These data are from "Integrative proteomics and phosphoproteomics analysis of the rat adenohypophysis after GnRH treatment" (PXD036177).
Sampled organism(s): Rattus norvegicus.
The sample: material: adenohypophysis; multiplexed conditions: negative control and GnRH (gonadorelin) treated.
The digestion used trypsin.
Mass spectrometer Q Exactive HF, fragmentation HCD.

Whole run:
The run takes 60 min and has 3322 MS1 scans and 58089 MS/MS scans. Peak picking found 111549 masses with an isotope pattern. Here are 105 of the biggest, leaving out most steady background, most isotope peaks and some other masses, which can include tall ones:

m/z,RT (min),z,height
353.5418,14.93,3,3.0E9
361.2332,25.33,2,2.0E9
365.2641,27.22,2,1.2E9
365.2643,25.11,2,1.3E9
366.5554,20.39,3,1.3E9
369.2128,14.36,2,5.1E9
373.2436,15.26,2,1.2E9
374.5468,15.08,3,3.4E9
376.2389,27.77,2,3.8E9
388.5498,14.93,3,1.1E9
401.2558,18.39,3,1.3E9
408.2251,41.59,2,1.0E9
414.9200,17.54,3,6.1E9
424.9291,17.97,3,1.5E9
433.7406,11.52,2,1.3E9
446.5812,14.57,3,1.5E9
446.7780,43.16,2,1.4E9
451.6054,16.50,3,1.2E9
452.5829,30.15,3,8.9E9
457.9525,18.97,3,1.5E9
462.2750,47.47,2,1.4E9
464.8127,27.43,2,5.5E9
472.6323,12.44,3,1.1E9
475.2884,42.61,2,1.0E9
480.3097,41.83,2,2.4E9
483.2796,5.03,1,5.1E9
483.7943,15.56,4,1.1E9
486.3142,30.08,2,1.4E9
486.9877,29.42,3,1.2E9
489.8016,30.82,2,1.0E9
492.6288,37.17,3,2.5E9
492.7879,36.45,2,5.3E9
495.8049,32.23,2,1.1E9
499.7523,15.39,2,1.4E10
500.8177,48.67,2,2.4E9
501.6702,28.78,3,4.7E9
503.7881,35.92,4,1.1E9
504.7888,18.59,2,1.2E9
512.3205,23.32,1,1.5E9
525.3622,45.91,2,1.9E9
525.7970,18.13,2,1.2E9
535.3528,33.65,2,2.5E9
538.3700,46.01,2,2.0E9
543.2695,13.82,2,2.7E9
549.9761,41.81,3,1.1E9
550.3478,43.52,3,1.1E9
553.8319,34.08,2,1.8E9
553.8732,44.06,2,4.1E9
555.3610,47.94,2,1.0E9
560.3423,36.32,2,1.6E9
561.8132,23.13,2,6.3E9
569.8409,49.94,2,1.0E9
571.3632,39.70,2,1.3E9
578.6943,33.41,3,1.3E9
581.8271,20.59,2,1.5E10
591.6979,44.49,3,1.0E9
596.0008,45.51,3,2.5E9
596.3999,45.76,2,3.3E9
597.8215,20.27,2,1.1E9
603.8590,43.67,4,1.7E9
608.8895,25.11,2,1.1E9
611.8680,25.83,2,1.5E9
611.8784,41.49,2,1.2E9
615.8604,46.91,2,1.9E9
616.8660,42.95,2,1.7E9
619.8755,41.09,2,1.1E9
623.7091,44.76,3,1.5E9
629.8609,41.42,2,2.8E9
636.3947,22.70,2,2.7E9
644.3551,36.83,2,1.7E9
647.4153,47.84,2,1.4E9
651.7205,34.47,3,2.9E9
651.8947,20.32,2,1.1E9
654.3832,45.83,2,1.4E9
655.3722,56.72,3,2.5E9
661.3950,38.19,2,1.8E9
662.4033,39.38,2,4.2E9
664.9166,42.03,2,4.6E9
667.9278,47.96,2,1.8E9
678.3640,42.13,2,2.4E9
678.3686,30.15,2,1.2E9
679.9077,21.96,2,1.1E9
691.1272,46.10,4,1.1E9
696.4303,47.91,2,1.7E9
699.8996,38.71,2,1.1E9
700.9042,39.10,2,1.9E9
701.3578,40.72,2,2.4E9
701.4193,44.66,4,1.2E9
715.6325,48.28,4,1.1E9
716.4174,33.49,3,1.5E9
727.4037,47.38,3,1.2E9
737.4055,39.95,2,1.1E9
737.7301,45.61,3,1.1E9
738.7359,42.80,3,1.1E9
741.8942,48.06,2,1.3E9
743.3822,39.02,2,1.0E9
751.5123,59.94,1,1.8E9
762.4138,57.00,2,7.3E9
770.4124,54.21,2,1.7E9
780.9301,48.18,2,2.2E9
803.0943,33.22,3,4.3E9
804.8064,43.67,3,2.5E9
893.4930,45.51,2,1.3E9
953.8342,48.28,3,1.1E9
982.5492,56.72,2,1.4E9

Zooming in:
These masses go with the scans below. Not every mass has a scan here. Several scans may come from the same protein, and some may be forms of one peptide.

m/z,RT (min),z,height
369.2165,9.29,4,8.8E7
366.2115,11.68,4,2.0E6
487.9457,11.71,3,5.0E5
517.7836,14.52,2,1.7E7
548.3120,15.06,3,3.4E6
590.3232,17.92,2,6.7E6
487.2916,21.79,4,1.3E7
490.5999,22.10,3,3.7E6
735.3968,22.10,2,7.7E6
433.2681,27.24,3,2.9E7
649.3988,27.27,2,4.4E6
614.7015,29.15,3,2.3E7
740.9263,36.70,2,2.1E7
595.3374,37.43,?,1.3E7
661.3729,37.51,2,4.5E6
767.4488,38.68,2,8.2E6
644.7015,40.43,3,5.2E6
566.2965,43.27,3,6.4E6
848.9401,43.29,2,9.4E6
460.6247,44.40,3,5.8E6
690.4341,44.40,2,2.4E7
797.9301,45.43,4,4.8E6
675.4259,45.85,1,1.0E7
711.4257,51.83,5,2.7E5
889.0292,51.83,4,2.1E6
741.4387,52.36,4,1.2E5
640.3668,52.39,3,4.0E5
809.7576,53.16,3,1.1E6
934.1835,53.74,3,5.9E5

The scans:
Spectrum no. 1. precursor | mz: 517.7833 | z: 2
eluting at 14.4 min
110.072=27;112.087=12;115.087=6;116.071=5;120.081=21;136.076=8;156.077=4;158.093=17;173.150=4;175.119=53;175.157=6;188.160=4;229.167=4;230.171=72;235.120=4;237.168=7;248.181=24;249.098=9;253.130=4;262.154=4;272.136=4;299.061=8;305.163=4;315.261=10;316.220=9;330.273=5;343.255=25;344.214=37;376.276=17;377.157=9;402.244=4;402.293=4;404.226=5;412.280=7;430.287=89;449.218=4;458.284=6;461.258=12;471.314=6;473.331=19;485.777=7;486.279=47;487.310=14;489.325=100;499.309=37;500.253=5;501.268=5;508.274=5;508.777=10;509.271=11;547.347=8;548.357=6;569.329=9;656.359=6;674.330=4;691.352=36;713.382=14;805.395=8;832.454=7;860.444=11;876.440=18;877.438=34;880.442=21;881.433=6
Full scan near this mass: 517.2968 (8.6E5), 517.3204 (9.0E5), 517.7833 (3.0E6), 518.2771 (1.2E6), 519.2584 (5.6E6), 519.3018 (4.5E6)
Putative peptide: [+229.1629]-NPQSGFR
Match probability: 0.95
Ions assigned: 112.087 [immonium R-NH3], 120.081 [immonium F], 158.093 [y1-NH3], 175.119 [y1], 230.171 [tag ion], 305.163 [y2-NH3], 316.220 [a1], 344.214 [b1], 449.218 [y4-NH3], 508.777 [parent-H2O++], 509.271 [parent-NH3++], 569.329 [b3], 656.359 [b4], 674.330 [y6-NH3], 691.352 [y6], 713.382 [b5], 832.454 [a6], 860.444 [b6]

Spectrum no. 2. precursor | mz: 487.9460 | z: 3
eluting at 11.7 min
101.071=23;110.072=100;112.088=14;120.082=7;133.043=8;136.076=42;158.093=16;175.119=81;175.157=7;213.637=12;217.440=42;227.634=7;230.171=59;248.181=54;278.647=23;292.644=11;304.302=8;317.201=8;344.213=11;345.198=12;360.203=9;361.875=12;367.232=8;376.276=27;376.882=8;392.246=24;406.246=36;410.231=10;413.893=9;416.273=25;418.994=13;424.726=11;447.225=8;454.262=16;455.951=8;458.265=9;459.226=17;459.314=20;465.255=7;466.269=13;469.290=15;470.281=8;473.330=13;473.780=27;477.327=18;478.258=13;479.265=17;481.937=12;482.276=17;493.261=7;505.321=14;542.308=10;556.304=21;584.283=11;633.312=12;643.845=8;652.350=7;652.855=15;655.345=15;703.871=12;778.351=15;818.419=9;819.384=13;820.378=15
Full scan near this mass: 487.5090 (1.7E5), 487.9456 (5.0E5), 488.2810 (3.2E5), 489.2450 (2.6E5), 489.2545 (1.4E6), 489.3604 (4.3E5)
Putative peptide: [+229.1629]-REFGEHTK[+229.1629]
Match probability: 0.95
Ions assigned: 110.072 [immonium H], 112.088 [immonium R-NH3], 120.082 [immonium F], 230.171 [tag ion], 360.203 [b4++], 376.276 [y1], 424.726 [b5++], 459.314 [y2-H2O], 465.255 [y6-H2O++], 477.327 [y2], 481.937 [parent-H2O+++], 482.276 [parent-NH3+++], 493.261 [b6++]

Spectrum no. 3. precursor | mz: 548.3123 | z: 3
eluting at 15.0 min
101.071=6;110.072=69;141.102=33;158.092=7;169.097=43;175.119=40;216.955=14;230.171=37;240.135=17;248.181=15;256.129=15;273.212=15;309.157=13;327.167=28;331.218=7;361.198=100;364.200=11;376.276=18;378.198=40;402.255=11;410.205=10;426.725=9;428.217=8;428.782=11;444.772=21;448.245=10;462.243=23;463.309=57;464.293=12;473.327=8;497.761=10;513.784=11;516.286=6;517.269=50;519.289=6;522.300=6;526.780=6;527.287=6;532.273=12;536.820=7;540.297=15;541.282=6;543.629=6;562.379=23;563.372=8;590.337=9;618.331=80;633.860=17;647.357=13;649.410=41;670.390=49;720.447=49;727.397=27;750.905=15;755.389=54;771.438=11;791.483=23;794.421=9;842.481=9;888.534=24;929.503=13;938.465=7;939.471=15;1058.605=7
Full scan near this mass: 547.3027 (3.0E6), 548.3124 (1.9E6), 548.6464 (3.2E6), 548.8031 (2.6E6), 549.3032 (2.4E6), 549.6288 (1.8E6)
Putative peptide: [+229.1629]-TSEAHPAASVSK[+229.1629]
Match probability: 0.99
Ions assigned: 110.072 [immonium H], 141.102 [internal PA-CO], 169.097 [internal PA], 230.171 [tag ion], 240.135 [internal PAA], 327.167 [internal PAAS], 331.218 [b1], 376.276 [y1], 378.198 [b5++], 426.725 [b6++], 444.772 [y7++], 462.243 [b7++], 463.309 [y2], 497.761 [b8++], 532.273 [b9-H2O++], 541.282 [b9++], 562.379 [y3], 590.337 [a4], 618.331 [b4], 649.410 [y4], 720.447 [y5], 727.397 [a5], 755.389 [b5], 791.483 [y6], 888.534 [y7]

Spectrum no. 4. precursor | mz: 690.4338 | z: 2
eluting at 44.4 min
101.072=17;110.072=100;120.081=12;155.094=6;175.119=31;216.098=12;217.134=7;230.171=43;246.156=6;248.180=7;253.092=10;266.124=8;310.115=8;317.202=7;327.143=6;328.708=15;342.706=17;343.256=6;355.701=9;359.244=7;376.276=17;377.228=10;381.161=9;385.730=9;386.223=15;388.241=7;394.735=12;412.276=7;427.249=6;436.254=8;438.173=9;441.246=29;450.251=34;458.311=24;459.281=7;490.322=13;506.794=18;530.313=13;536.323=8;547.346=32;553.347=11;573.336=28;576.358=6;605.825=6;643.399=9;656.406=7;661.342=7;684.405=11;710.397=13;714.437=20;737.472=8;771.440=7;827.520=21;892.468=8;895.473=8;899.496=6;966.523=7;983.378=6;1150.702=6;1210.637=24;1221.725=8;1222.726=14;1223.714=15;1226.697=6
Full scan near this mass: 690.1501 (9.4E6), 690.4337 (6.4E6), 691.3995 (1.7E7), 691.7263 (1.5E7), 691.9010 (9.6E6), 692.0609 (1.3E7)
Putative peptide: [+229.1629]-SAAAIALPPIAR
Match probability: 0.99
Ions assigned: 175.119 [y1], 230.171 [tag ion], 246.156 [y2], 317.202 [b1], 359.244 [y3], 388.241 [b2], 459.281 [b3], 530.313 [b4], 536.323 [y5-NH3], 553.347 [y5], 643.399 [b5], 714.437 [b6], 737.472 [y7], 827.520 [b7]
Probable second peptide in the scan: [+229.1629]-LFGHSQLLQSDDDIGDHQPFANAHDVLAR, 5+, precursor 689.95. Ions: 458.311 [y4], 490.322 [b2], 547.346 [b3], 573.336 [y5], 684.405 [b4], 710.397 [y6], 771.440 [b5], 895.473 [y8], 899.496 [b6], 1210.637 [y11]

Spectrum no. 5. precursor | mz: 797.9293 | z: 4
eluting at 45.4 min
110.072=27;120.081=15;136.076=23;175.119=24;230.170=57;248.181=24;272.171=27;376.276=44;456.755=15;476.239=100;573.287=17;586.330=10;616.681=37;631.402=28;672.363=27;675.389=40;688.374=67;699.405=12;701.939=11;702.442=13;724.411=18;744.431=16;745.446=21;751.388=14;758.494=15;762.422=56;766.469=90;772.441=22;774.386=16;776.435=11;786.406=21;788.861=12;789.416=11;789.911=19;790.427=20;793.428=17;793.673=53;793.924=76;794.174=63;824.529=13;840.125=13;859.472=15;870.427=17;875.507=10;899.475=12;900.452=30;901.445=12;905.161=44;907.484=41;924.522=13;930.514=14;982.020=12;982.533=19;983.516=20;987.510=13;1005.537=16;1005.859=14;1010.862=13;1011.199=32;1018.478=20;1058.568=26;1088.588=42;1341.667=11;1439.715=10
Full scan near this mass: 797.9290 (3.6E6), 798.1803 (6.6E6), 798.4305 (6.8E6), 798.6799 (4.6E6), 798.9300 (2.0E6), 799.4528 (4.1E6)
Putative peptide: [+229.1629]-MDPVNNINVDK[+229.1629]DK[+229.1629]PYLYC[+57.0215]FR
Match probability: 0.99
Ions assigned: 120.081 [immonium F], 136.076 [immonium Y], 175.119 [y1], 230.170 [tag ion], 476.239 [b2], 573.287 [b3], 616.681 [y10+++], 672.363 [b4], 688.374 [y8++], 724.411 [b13+++], 786.406 [b5], 793.428 [parent-H2O++++], 793.673 [parent-NH3++++], 793.924 [parent-NH3++++ isotope], 794.174 [parent-NH3++++ 2nd isotope], 900.452 [b6], 905.161 [y18+++], 907.484 [b12++], 924.522 [y10++], 982.020 [y11++], 1005.537 [b19+++], 1018.478 [y7], 1088.588 [y13++], 1341.667 [b10]

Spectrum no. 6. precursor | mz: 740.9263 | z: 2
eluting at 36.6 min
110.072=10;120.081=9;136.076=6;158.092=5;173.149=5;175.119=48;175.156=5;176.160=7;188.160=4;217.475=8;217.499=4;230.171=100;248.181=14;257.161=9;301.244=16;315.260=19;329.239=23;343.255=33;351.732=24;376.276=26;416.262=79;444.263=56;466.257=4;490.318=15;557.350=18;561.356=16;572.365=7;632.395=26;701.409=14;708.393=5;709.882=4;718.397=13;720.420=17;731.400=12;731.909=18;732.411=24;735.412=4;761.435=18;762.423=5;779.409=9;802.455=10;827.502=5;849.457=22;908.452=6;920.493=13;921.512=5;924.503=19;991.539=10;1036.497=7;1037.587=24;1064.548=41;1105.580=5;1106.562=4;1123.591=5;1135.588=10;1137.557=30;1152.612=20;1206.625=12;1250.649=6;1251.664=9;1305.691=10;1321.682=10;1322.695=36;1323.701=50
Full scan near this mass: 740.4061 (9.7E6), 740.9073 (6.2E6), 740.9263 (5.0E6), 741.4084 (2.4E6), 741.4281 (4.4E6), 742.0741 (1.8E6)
Putative peptide: [+229.1629]-VDLYEAANK[+229.1629]
Match probability: 0.99
Ions assigned: 136.076 [immonium Y], 230.171 [tag ion], 301.244 [a1], 329.239 [b1], 376.276 [y1], 444.263 [b2], 490.318 [y2], 557.350 [b3], 561.356 [y3], 632.395 [y4], 720.420 [b4], 732.411 [parent-NH3++], 761.435 [y5], 849.457 [b5], 920.493 [b6], 924.503 [y6], 991.539 [b7], 1037.587 [y7], 1105.580 [b8], 1135.588 [y8-NH3], 1152.612 [y8]

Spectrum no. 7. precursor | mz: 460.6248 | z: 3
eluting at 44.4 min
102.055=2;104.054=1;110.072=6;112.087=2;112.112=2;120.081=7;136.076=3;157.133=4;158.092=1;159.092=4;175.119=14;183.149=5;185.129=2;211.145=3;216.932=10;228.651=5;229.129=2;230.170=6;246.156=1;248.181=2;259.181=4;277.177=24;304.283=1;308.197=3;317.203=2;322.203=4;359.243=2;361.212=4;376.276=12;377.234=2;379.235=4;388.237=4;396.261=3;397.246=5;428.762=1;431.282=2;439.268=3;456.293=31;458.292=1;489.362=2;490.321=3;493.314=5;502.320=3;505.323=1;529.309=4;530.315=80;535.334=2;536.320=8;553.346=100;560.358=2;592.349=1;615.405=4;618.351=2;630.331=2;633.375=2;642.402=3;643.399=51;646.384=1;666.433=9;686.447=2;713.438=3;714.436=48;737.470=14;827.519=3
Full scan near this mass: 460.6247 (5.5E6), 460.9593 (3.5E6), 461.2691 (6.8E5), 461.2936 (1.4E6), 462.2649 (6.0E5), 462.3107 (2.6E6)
Same neutral mass as scan 4, at another charge and at about the same time. Recurring here: scan 4's b5, b6, b7, y1, y2, y3, y5 and y7.
Putative peptide: [+229.1629]-SAAAIALPPIAR
Match probability: 0.99
Ions assigned: 112.087 [immonium R-NH3], 157.133 [internal AI-CO], 158.092 [y1-NH3], 175.119 [y1], 183.149 [internal LP-CO], 185.129 [internal AI], 211.145 [internal LP], 228.651 [y4++], 229.129 [y2-NH3], 230.170 [tag ion], 246.156 [y2], 277.177 [y5++], 308.197 [internal LPP], 317.203 [b1], 359.243 [y3], 379.235 [internal ALPP], 388.237 [b2], 431.282 [a3], 439.268 [y4-NH3], 456.293 [y4], 502.320 [a4], 530.315 [b4], 536.320 [y5-NH3], 553.346 [y5], 615.405 [a5], 643.399 [b5], 666.433 [y6], 714.436 [b6], 737.470 [y7], 827.519 [b7]

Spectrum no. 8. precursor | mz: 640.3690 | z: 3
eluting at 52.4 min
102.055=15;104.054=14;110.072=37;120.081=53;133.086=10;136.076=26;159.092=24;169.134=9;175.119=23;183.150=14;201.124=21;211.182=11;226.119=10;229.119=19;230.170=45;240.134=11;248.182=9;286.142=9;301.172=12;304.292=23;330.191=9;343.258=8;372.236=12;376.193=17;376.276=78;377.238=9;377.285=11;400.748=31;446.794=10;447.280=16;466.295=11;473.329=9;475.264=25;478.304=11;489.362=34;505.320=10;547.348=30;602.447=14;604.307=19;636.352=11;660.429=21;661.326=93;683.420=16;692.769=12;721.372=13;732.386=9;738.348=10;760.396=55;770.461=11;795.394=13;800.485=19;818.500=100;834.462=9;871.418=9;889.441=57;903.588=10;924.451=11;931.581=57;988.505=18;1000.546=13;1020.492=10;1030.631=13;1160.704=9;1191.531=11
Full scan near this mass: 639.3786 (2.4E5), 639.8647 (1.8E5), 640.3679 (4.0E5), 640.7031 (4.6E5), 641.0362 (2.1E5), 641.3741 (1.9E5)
Putative peptide: [+229.1629]-FAVLTGLVEVGEVSNR
Match probability: 0.99
Ions assigned: 102.055 [immonium E], 120.081 [immonium F], 175.119 [y1], 201.124 [internal VE-CO], 229.119 [internal VE], 230.170 [tag ion], 286.142 [internal EVG], 376.193 [y3], 377.238 [b1], 475.264 [y4], 547.348 [b3], 604.307 [y5], 660.429 [b4], 661.326 [y6], 760.396 [y7], 800.485 [b6-H2O], 818.500 [b6], 871.418 [y8-H2O], 889.441 [y8], 903.588 [a7], 931.581 [b7], 988.505 [y9]

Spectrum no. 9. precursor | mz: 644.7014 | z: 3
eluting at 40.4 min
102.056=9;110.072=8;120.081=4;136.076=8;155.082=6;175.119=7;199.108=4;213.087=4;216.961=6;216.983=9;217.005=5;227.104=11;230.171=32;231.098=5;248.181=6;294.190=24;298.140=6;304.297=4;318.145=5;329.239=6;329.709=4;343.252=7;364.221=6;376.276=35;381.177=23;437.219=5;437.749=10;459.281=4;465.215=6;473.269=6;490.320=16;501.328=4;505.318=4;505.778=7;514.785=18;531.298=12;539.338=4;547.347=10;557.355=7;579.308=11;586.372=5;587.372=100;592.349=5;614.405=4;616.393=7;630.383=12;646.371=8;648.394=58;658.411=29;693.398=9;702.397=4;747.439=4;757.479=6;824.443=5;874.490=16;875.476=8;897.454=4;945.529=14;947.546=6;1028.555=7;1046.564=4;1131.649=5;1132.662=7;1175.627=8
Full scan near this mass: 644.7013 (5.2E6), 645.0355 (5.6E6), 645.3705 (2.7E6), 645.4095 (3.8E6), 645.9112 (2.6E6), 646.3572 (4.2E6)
Putative peptide: [+229.1629]-VFATPEATEVAPNK[+229.1629]
Match probability: 0.99
Ions assigned: 102.056 [immonium E], 120.081 [immonium F], 199.108 [internal TP], 213.087 [internal TE-H2O], 227.104 [internal PE], 230.171 [tag ion], 231.098 [internal TE], 294.190 [y3++], 298.140 [internal PEA], 329.239 [b1], 329.709 [y4++], 376.276 [y1], 490.320 [y2], 547.347 [b3], 587.372 [y3], 630.383 [b4-H2O], 648.394 [b4], 658.411 [y4], 757.479 [y5], 874.490 [b6], 945.529 [b7], 1028.555 [b8-H2O], 1175.627 [b9]

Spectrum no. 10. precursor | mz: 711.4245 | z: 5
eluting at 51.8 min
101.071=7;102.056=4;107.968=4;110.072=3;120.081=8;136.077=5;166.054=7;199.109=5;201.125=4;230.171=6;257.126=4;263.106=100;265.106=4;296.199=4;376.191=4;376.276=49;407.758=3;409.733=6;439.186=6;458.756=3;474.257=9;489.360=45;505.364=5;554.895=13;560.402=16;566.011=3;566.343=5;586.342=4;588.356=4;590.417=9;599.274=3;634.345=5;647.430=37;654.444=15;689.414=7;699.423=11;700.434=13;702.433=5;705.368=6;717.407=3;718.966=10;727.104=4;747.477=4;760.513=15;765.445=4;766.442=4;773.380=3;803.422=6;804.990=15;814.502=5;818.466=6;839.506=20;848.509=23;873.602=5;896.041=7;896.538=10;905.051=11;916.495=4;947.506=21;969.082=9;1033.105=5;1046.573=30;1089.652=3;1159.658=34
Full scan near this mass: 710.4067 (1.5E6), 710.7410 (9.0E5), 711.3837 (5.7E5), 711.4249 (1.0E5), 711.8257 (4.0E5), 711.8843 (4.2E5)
Putative peptide: [+229.1629]-K[+229.1629]VPILVAQEGDSLQQLNDSSVIISALK[+229.1629]
Match probability: 0.99
Ions assigned: 101.071 [immonium Q], 102.056 [immonium E], 201.125 [internal SL], 230.171 [tag ion], 257.126 [internal QQ], 376.276 [y1], 489.360 [y2], 505.364 [b5++], 554.895 [b6++], 560.402 [y3], 590.417 [b7++], 647.430 [y4], 654.444 [b8++], 718.966 [b9++], 747.477 [b10++], 760.513 [y5], 804.990 [b11++], 839.506 [b12-H2O++], 848.509 [b12++], 873.602 [y6], 896.041 [b13-H2O++], 896.538 [b13-NH3++], 905.051 [b13++], 969.082 [b14++], 1033.105 [b15++], 1089.652 [b16++]

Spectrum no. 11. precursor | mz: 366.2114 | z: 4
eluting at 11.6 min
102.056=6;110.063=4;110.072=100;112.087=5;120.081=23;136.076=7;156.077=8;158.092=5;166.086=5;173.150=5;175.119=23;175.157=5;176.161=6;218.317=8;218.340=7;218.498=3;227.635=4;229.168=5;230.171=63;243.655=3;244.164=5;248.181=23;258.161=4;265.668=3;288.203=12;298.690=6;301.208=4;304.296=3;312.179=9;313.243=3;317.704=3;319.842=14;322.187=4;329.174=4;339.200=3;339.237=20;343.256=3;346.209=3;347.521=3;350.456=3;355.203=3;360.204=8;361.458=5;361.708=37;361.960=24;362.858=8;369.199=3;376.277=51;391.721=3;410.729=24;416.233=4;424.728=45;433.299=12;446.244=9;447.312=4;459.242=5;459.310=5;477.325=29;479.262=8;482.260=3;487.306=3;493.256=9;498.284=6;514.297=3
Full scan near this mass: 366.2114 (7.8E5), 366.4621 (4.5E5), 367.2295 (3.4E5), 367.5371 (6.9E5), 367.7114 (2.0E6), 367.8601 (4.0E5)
Same neutral mass as scan 2, in a different charge state and at about the same time. Shared peaks include that scan's b4++, b5++, b6++, y1 and y2.
Putative peptide: [+229.1629]-REFGEHTK[+229.1629]
Match probability: 0.95
Ions assigned: 102.056 [immonium E], 110.072 [immonium H], 112.087 [immonium R-NH3], 120.081 [immonium F], 230.171 [tag ion], 258.161 [b2++], 298.690 [y3-H2O++], 329.174 [b6+++], 360.204 [b4++], 361.708 [parent-H2O++++], 361.960 [parent-NH3++++], 362.858 [b7+++], 376.277 [y1], 391.721 [y5-H2O++], 424.728 [b5++], 459.310 [y2-H2O], 477.325 [y2], 493.256 [b6++], 498.284 [b2-NH3]

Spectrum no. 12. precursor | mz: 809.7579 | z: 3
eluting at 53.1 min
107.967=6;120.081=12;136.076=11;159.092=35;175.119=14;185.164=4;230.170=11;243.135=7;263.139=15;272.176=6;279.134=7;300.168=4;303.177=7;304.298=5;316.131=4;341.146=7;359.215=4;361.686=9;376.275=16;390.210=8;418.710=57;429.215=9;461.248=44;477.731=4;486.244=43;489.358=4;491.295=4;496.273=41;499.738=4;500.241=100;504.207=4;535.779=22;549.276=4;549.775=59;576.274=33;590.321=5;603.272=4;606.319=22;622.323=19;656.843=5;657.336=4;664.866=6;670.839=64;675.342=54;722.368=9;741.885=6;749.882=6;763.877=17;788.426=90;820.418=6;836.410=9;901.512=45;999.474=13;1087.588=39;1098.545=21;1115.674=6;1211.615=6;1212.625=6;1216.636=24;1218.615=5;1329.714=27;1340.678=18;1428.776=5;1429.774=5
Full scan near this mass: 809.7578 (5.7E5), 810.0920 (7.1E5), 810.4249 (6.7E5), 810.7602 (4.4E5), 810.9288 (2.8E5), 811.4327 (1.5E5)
Putative peptide: [+229.1629]-EHPENYVLEWLLVDASGAR
Match probability: 0.99
Ions assigned: 136.076 [immonium Y], 159.092 [immonium W], 175.119 [y1], 230.170 [tag ion], 243.135 [internal LE], 263.139 [internal YV], 303.177 [y3], 316.131 [internal EW], 341.146 [internal PEN], 359.215 [b1], 361.686 [b4++], 390.210 [y4], 418.710 [b5++], 429.215 [internal LEW], 461.248 [y5], 496.273 [b2], 500.241 [b6++], 504.207 [internal PENY], 549.775 [b7++], 576.274 [y6], 606.319 [b8++], 656.843 [y12-NH3++], 657.336 [y7-H2O], 670.839 [b9++], 675.342 [y7], 722.368 [b4], 763.877 [b10++], 788.426 [y8], 820.418 [b11++], 836.410 [b5], 901.512 [y9], 999.474 [b6], 1087.588 [y10], 1098.545 [b7], 1216.636 [y11], 1329.714 [y12], 1340.678 [b9], 1428.776 [y13], 1429.774 [y13 isotope]

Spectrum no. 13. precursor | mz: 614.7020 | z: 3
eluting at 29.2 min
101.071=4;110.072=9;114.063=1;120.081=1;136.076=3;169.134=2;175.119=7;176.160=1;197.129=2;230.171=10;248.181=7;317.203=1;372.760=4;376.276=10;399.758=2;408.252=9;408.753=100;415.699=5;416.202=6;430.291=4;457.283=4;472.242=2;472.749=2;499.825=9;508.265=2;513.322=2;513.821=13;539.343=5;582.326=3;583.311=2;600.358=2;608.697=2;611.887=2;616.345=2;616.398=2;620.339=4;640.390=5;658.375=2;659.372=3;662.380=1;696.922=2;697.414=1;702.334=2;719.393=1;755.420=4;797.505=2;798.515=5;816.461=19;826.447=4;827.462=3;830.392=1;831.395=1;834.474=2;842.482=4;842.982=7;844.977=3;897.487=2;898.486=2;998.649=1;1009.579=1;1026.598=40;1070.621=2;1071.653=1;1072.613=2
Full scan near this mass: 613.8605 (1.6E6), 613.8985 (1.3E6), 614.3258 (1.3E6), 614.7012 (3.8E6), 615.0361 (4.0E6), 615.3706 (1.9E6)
Putative peptide: [+229.1629]-K[+229.1629]NDPLPVSTVGTR
Match probability: 0.99
Ions assigned: 169.134 [internal PV-CO], 175.119 [y1], 197.129 [internal PV], 230.171 [tag ion], 408.753 [b3++], 457.283 [b4++], 513.821 [b5++], 608.697 [parent-H2O+++], 611.887 [b7++], 620.339 [y6], 696.922 [b9-H2O++], 697.414 [b9-NH3++], 816.461 [y8], 1009.579 [y10-NH3], 1026.598 [y10]

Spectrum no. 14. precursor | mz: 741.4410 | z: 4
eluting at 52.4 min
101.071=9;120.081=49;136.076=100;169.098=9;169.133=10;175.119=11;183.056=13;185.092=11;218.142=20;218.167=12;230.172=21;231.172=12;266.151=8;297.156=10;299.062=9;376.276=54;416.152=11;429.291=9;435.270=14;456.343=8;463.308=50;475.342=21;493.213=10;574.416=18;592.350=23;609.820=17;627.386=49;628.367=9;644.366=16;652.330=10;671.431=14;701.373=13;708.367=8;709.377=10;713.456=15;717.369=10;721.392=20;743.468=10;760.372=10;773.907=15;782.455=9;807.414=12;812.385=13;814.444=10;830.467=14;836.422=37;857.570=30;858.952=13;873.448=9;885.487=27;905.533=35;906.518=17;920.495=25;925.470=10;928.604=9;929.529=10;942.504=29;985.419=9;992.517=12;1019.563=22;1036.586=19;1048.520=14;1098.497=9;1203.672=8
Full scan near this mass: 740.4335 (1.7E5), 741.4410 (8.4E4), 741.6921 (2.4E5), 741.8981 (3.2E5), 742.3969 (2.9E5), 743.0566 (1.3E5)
Putative peptide: [+229.1629]-DLENLAGPVSLSTPAQLVAPSVVVK[+229.1629]
Match probability: 0.90
Ions assigned: 101.071 [immonium Q], 230.172 [tag ion], 297.156 [internal PAQ], 376.276 [y1], 429.291 [y6++], 475.342 [y2], 574.416 [y3], 701.373 [b4], 814.444 [b5], 857.570 [y6], 885.487 [b6], 925.470 [b7-NH3], 928.604 [y7], 942.504 [b7]

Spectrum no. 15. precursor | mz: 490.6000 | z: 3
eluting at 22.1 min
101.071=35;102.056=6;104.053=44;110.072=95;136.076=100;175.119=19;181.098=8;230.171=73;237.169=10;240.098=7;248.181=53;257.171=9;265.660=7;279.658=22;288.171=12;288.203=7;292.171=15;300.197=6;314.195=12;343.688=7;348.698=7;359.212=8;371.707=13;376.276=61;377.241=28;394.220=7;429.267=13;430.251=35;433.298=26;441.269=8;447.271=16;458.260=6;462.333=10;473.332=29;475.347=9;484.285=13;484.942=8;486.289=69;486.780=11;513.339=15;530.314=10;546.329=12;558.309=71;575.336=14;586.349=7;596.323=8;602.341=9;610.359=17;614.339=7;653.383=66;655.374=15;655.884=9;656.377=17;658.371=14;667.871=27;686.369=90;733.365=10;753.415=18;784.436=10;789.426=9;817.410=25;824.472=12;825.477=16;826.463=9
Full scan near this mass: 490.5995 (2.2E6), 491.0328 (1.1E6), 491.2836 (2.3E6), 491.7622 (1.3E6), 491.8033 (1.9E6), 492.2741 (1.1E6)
Putative peptide: [+229.1629]-EAQQMYGGK[+229.1629]
Match probability: 0.99
Ions assigned: 101.071 [immonium Q], 102.056 [immonium E], 104.053 [immonium M], 136.076 [immonium Y], 230.171 [tag ion], 359.212 [b1], 376.276 [y1], 430.251 [b2], 433.298 [y2], 530.314 [a3], 558.309 [b3], 653.383 [y4], 658.371 [a4], 686.369 [b4], 817.410 [b5]

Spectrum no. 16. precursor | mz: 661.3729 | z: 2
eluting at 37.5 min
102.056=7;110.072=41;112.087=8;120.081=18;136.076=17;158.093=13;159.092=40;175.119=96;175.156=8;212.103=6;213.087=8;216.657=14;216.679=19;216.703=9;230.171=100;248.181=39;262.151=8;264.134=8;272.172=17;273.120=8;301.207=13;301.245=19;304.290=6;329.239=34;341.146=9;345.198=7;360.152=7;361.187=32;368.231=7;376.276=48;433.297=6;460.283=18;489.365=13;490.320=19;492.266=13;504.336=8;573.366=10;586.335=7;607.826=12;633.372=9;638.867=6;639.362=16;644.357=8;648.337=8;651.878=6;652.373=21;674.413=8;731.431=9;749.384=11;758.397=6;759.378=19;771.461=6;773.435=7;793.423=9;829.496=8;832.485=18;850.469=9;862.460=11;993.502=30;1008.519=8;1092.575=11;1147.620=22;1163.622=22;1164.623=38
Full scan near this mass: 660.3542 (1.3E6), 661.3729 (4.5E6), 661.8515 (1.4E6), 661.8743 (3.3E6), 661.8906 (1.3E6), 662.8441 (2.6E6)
Putative peptide: [+229.1629]-VMLTGTLSDR
Match probability: 0.99
Ions assigned: 112.087 [immonium R-NH3], 158.093 [y1-NH3], 175.119 [y1], 230.171 [tag ion], 273.120 [y2-NH3], 301.245 [a1], 329.239 [b1], 360.152 [y3-NH3], 460.283 [b2], 573.366 [b3], 648.337 [y6], 652.373 [parent-H2O++], 674.413 [b4], 731.431 [b5], 749.384 [y7], 832.485 [b6], 862.460 [y8], 993.502 [y9], 1147.620 [b9]

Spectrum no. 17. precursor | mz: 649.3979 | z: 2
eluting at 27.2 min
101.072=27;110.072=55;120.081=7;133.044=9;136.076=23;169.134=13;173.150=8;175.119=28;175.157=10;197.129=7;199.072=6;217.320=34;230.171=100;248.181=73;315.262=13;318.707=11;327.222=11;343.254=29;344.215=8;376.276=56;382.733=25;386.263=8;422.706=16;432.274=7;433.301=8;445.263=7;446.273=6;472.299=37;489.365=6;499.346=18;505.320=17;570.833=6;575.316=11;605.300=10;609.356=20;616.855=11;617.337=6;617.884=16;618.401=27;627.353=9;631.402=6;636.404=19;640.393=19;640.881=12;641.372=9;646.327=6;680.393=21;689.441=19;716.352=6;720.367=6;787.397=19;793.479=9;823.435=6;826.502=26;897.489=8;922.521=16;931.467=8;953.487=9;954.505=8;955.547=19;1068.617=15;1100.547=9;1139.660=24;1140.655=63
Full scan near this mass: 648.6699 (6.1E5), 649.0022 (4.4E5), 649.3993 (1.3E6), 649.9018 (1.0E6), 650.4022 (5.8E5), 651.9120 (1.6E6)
Putative peptide: [+229.1629]-LEHALEK[+229.1629]
Match probability: 0.99
Ions assigned: 110.072 [immonium H], 230.171 [tag ion], 315.262 [a1], 343.254 [b1], 376.276 [y1], 472.299 [b2], 505.320 [y2], 609.356 [b3], 618.401 [y3], 640.393 [parent-H2O++], 640.881 [parent-NH3++], 680.393 [b4], 689.441 [y4], 793.479 [b5], 826.502 [y5], 922.521 [b6], 955.547 [y6]

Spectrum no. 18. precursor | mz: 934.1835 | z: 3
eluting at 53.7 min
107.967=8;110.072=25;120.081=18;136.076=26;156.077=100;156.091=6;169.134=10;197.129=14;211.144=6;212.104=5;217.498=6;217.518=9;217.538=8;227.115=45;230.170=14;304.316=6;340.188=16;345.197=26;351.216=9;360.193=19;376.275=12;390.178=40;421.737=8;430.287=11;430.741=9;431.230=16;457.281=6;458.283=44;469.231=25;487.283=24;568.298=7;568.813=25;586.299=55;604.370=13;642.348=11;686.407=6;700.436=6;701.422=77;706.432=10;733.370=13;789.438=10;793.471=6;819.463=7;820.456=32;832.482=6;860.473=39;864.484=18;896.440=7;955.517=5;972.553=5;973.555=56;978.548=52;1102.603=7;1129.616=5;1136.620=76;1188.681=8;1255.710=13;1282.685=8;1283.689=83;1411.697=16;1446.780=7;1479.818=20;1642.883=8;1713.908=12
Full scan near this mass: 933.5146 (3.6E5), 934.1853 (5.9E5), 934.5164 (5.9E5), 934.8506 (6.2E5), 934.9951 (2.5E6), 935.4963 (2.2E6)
Putative peptide: [+229.1629]-TYLVSGQPLEEIITYYPPMK[+229.1629]
Match probability: 0.90
Ions assigned: 136.076 [immonium Y], 230.170 [tag ion], 351.216 [y4++], 376.275 [y1], 604.370 [y3], 701.422 [y4], 706.432 [b4], 793.471 [b5], 832.482 [b6-H2O], 864.484 [y5], 978.548 [b7], 1188.681 [b9], 1446.780 [b11]

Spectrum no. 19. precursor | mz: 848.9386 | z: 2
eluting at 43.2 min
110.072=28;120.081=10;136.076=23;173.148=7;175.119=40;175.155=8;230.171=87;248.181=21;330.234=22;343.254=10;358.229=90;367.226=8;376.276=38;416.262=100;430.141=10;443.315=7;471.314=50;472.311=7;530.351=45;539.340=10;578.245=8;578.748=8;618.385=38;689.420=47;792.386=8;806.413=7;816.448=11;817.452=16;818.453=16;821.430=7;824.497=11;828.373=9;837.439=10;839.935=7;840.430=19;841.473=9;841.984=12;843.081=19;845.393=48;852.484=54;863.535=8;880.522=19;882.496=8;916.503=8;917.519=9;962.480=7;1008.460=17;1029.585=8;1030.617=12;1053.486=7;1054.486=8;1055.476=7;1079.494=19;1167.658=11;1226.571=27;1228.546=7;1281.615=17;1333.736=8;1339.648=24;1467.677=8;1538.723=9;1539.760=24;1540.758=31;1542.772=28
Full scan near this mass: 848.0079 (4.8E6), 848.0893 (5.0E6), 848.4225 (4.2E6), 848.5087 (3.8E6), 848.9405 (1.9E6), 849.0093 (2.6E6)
Putative peptide: [+229.1629]-QLFAYPGC[+57.0215]DAGIR
Match probability: 0.99
Ions assigned: 120.081 [immonium F], 136.076 [immonium Y], 175.119 [y1], 230.171 [tag ion], 330.234 [a1], 358.229 [b1], 416.262 [y4], 430.141 [internal PGC[+57.0215]D], 443.315 [a2], 471.314 [b2], 618.385 [b3], 689.420 [b4], 828.373 [y8-NH3], 839.935 [parent-H2O++], 840.430 [parent-NH3++], 845.393 [y8], 852.484 [b5], 1008.460 [y9], 1079.494 [y10], 1226.571 [y11], 1281.615 [b9], 1339.648 [y12]

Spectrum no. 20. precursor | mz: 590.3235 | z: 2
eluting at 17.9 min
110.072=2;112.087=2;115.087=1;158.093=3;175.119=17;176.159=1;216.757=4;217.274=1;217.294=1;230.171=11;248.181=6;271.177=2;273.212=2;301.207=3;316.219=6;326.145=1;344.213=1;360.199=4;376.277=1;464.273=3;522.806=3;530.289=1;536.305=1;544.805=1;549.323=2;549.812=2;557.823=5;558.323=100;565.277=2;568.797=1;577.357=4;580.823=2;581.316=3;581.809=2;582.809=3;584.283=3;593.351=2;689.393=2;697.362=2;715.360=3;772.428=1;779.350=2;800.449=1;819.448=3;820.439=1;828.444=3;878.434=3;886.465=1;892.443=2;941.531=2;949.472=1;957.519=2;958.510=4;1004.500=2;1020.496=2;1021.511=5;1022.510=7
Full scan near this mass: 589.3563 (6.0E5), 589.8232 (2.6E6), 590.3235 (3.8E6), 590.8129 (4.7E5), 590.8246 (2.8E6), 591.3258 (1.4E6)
Putative peptide: [+229.1629]-NM[+15.9949]SSGGILR
Match probability: 0.99
Ions assigned: 112.087 [immonium R-NH3], 158.093 [y1-NH3], 175.119 [y1], 230.171 [tag ion], 271.177 [y2-NH3], 316.219 [a1], 344.213 [b1], 558.323 [parent-CH4SO++], 581.316 [parent-H2O++], 581.809 [parent-NH3++], 689.393 [y7], 715.360 [b6-CH4SO], 772.428 [y8-CH4SO], 779.350 [b6], 828.444 [b7-CH4SO], 892.443 [b7], 941.531 [b8-CH4SO]

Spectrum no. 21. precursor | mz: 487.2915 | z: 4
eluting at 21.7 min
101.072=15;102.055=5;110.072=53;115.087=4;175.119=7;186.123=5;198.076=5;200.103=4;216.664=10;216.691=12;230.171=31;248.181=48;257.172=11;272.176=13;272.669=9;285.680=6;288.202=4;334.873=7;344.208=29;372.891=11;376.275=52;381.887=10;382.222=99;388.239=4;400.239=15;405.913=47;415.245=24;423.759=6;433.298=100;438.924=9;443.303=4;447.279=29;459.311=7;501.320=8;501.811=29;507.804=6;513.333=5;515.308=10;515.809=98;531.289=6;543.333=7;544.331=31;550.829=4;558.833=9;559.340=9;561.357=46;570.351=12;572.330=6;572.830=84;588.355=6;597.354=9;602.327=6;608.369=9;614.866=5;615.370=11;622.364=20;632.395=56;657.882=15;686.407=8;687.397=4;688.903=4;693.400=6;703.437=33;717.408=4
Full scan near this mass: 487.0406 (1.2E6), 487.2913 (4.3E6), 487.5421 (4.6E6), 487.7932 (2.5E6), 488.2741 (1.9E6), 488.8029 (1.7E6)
Putative peptide: [+229.1629]-NM[+15.9949]RVLK[+229.1629]C[+57.0215]GHK[+229.1629]
Match probability: 0.98
Ions assigned: 110.072 [immonium H], 230.171 [tag ion], 257.172 [y2++], 285.680 [y3++], 344.208 [b1], 376.275 [y1], 513.333 [y2], 544.331 [y5++], 570.351 [y3], 688.903 [b7++], 717.408 [b8++]
Probable second peptide in the scan: [+229.1629]-TVASATTANEIR, 3+, precursor 488.27. Ions: 175.119 [y1], 288.202 [y2], 501.320 [b3], 531.289 [y4], 588.355 [b4], 602.327 [y5]

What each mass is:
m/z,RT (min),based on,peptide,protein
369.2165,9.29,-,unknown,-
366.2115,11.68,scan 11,[+229.1629]-REFGEHTK[+229.1629],Pla2g6
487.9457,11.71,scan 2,[+229.1629]-REFGEHTK[+229.1629],Pla2g6
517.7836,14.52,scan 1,[+229.1629]-NPQSGFR,Pla2g6
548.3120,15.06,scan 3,[+229.1629]-TSEAHPAASVSK[+229.1629],Ttc3
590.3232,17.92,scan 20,[+229.1629]-NM[+15.9949]SSGGILR,Lrba
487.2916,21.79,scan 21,[+229.1629]-NM[+15.9949]RVLK[+229.1629]C[+57.0215]GHK[+229.1629],Ttc3
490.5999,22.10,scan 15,[+229.1629]-EAQQMYGGK[+229.1629],Ptges2
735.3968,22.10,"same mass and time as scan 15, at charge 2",[+229.1629]-EAQQMYGGK[+229.1629],Ptges2
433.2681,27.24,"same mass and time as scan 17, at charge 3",[+229.1629]-LEHALEK[+229.1629],Lrba
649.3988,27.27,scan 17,[+229.1629]-LEHALEK[+229.1629],Lrba
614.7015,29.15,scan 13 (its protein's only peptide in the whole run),[+229.1629]-K[+229.1629]NDPLPVSTVGTR,Ints13 (rests on one peptide)
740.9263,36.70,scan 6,[+229.1629]-VDLYEAANK[+229.1629],Ptges2
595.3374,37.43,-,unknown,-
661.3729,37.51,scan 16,[+229.1629]-VMLTGTLSDR,Pla2g6
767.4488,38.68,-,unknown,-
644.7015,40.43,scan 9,[+229.1629]-VFATPEATEVAPNK[+229.1629],Bcam
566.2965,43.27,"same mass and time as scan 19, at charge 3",[+229.1629]-QLFAYPGC[+57.0215]DAGIR,Lrba
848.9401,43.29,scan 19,[+229.1629]-QLFAYPGC[+57.0215]DAGIR,Lrba
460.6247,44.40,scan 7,[+229.1629]-SAAAIALPPIAR,Lrba
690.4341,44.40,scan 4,[+229.1629]-SAAAIALPPIAR,Lrba
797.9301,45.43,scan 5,[+229.1629]-MDPVNNINVDK[+229.1629]DK[+229.1629]PYLYC[+57.0215]FR,Lrba
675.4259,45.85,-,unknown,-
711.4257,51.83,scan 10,[+229.1629]-K[+229.1629]VPILVAQEGDSLQQLNDSSVIISALK[+229.1629],Ptges2
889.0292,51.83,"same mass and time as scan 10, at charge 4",[+229.1629]-K[+229.1629]VPILVAQEGDSLQQLNDSSVIISALK[+229.1629],Ptges2
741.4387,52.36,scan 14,[+229.1629]-DLENLAGPVSLSTPAQLVAPSVVVK[+229.1629],Lrba
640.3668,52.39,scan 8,[+229.1629]-FAVLTGLVEVGEVSNR,Lrba
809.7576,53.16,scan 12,[+229.1629]-EHPENYVLEWLLVDASGAR,Bcam
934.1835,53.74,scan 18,[+229.1629]-TYLVSGQPLEEIITYYPPMK[+229.1629],Ptges2

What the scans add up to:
- Scans 1, 2, 11 and 16: 3 peptides of 85/88 kDa calcium-independent phospholipase A2 (Pla2g6, P97570). These scans cover residues 64-70, 567-574 and 583-592 of its 807 residues.
- Scans 3 and 21: 2 peptides of E3 ubiquitin-protein ligase TTC3 (Ttc3, D3ZSP7). These scans cover residues 1909-1920 and 1963-1972 of its 2000 residues.
- Scans 4, 5, 7, 8, 14, 17, 19 and 20: 7 peptides of Lipopolysaccharide-responsive and beige-like anchor protein (Lrba, A0A0G2JYR4). These scans cover residues 48-63, 213-224, 239-258, 1454-1462, 1826-1832, 2085-2109 and 2833-2845 of its 2883 residues.
- Scans 6, 10, 15 and 18: 4 peptides of Prostaglandin E synthase 2 (Ptges2, D4AE56). These scans cover residues 146-192, 216-224 and 304-312 of its 392 residues.
- Scans 9 and 12: 2 peptides of Basal cell adhesion molecule (Bcam, Q9ESS6). These scans cover residues 51-69 and 137-150 of its 624 residues.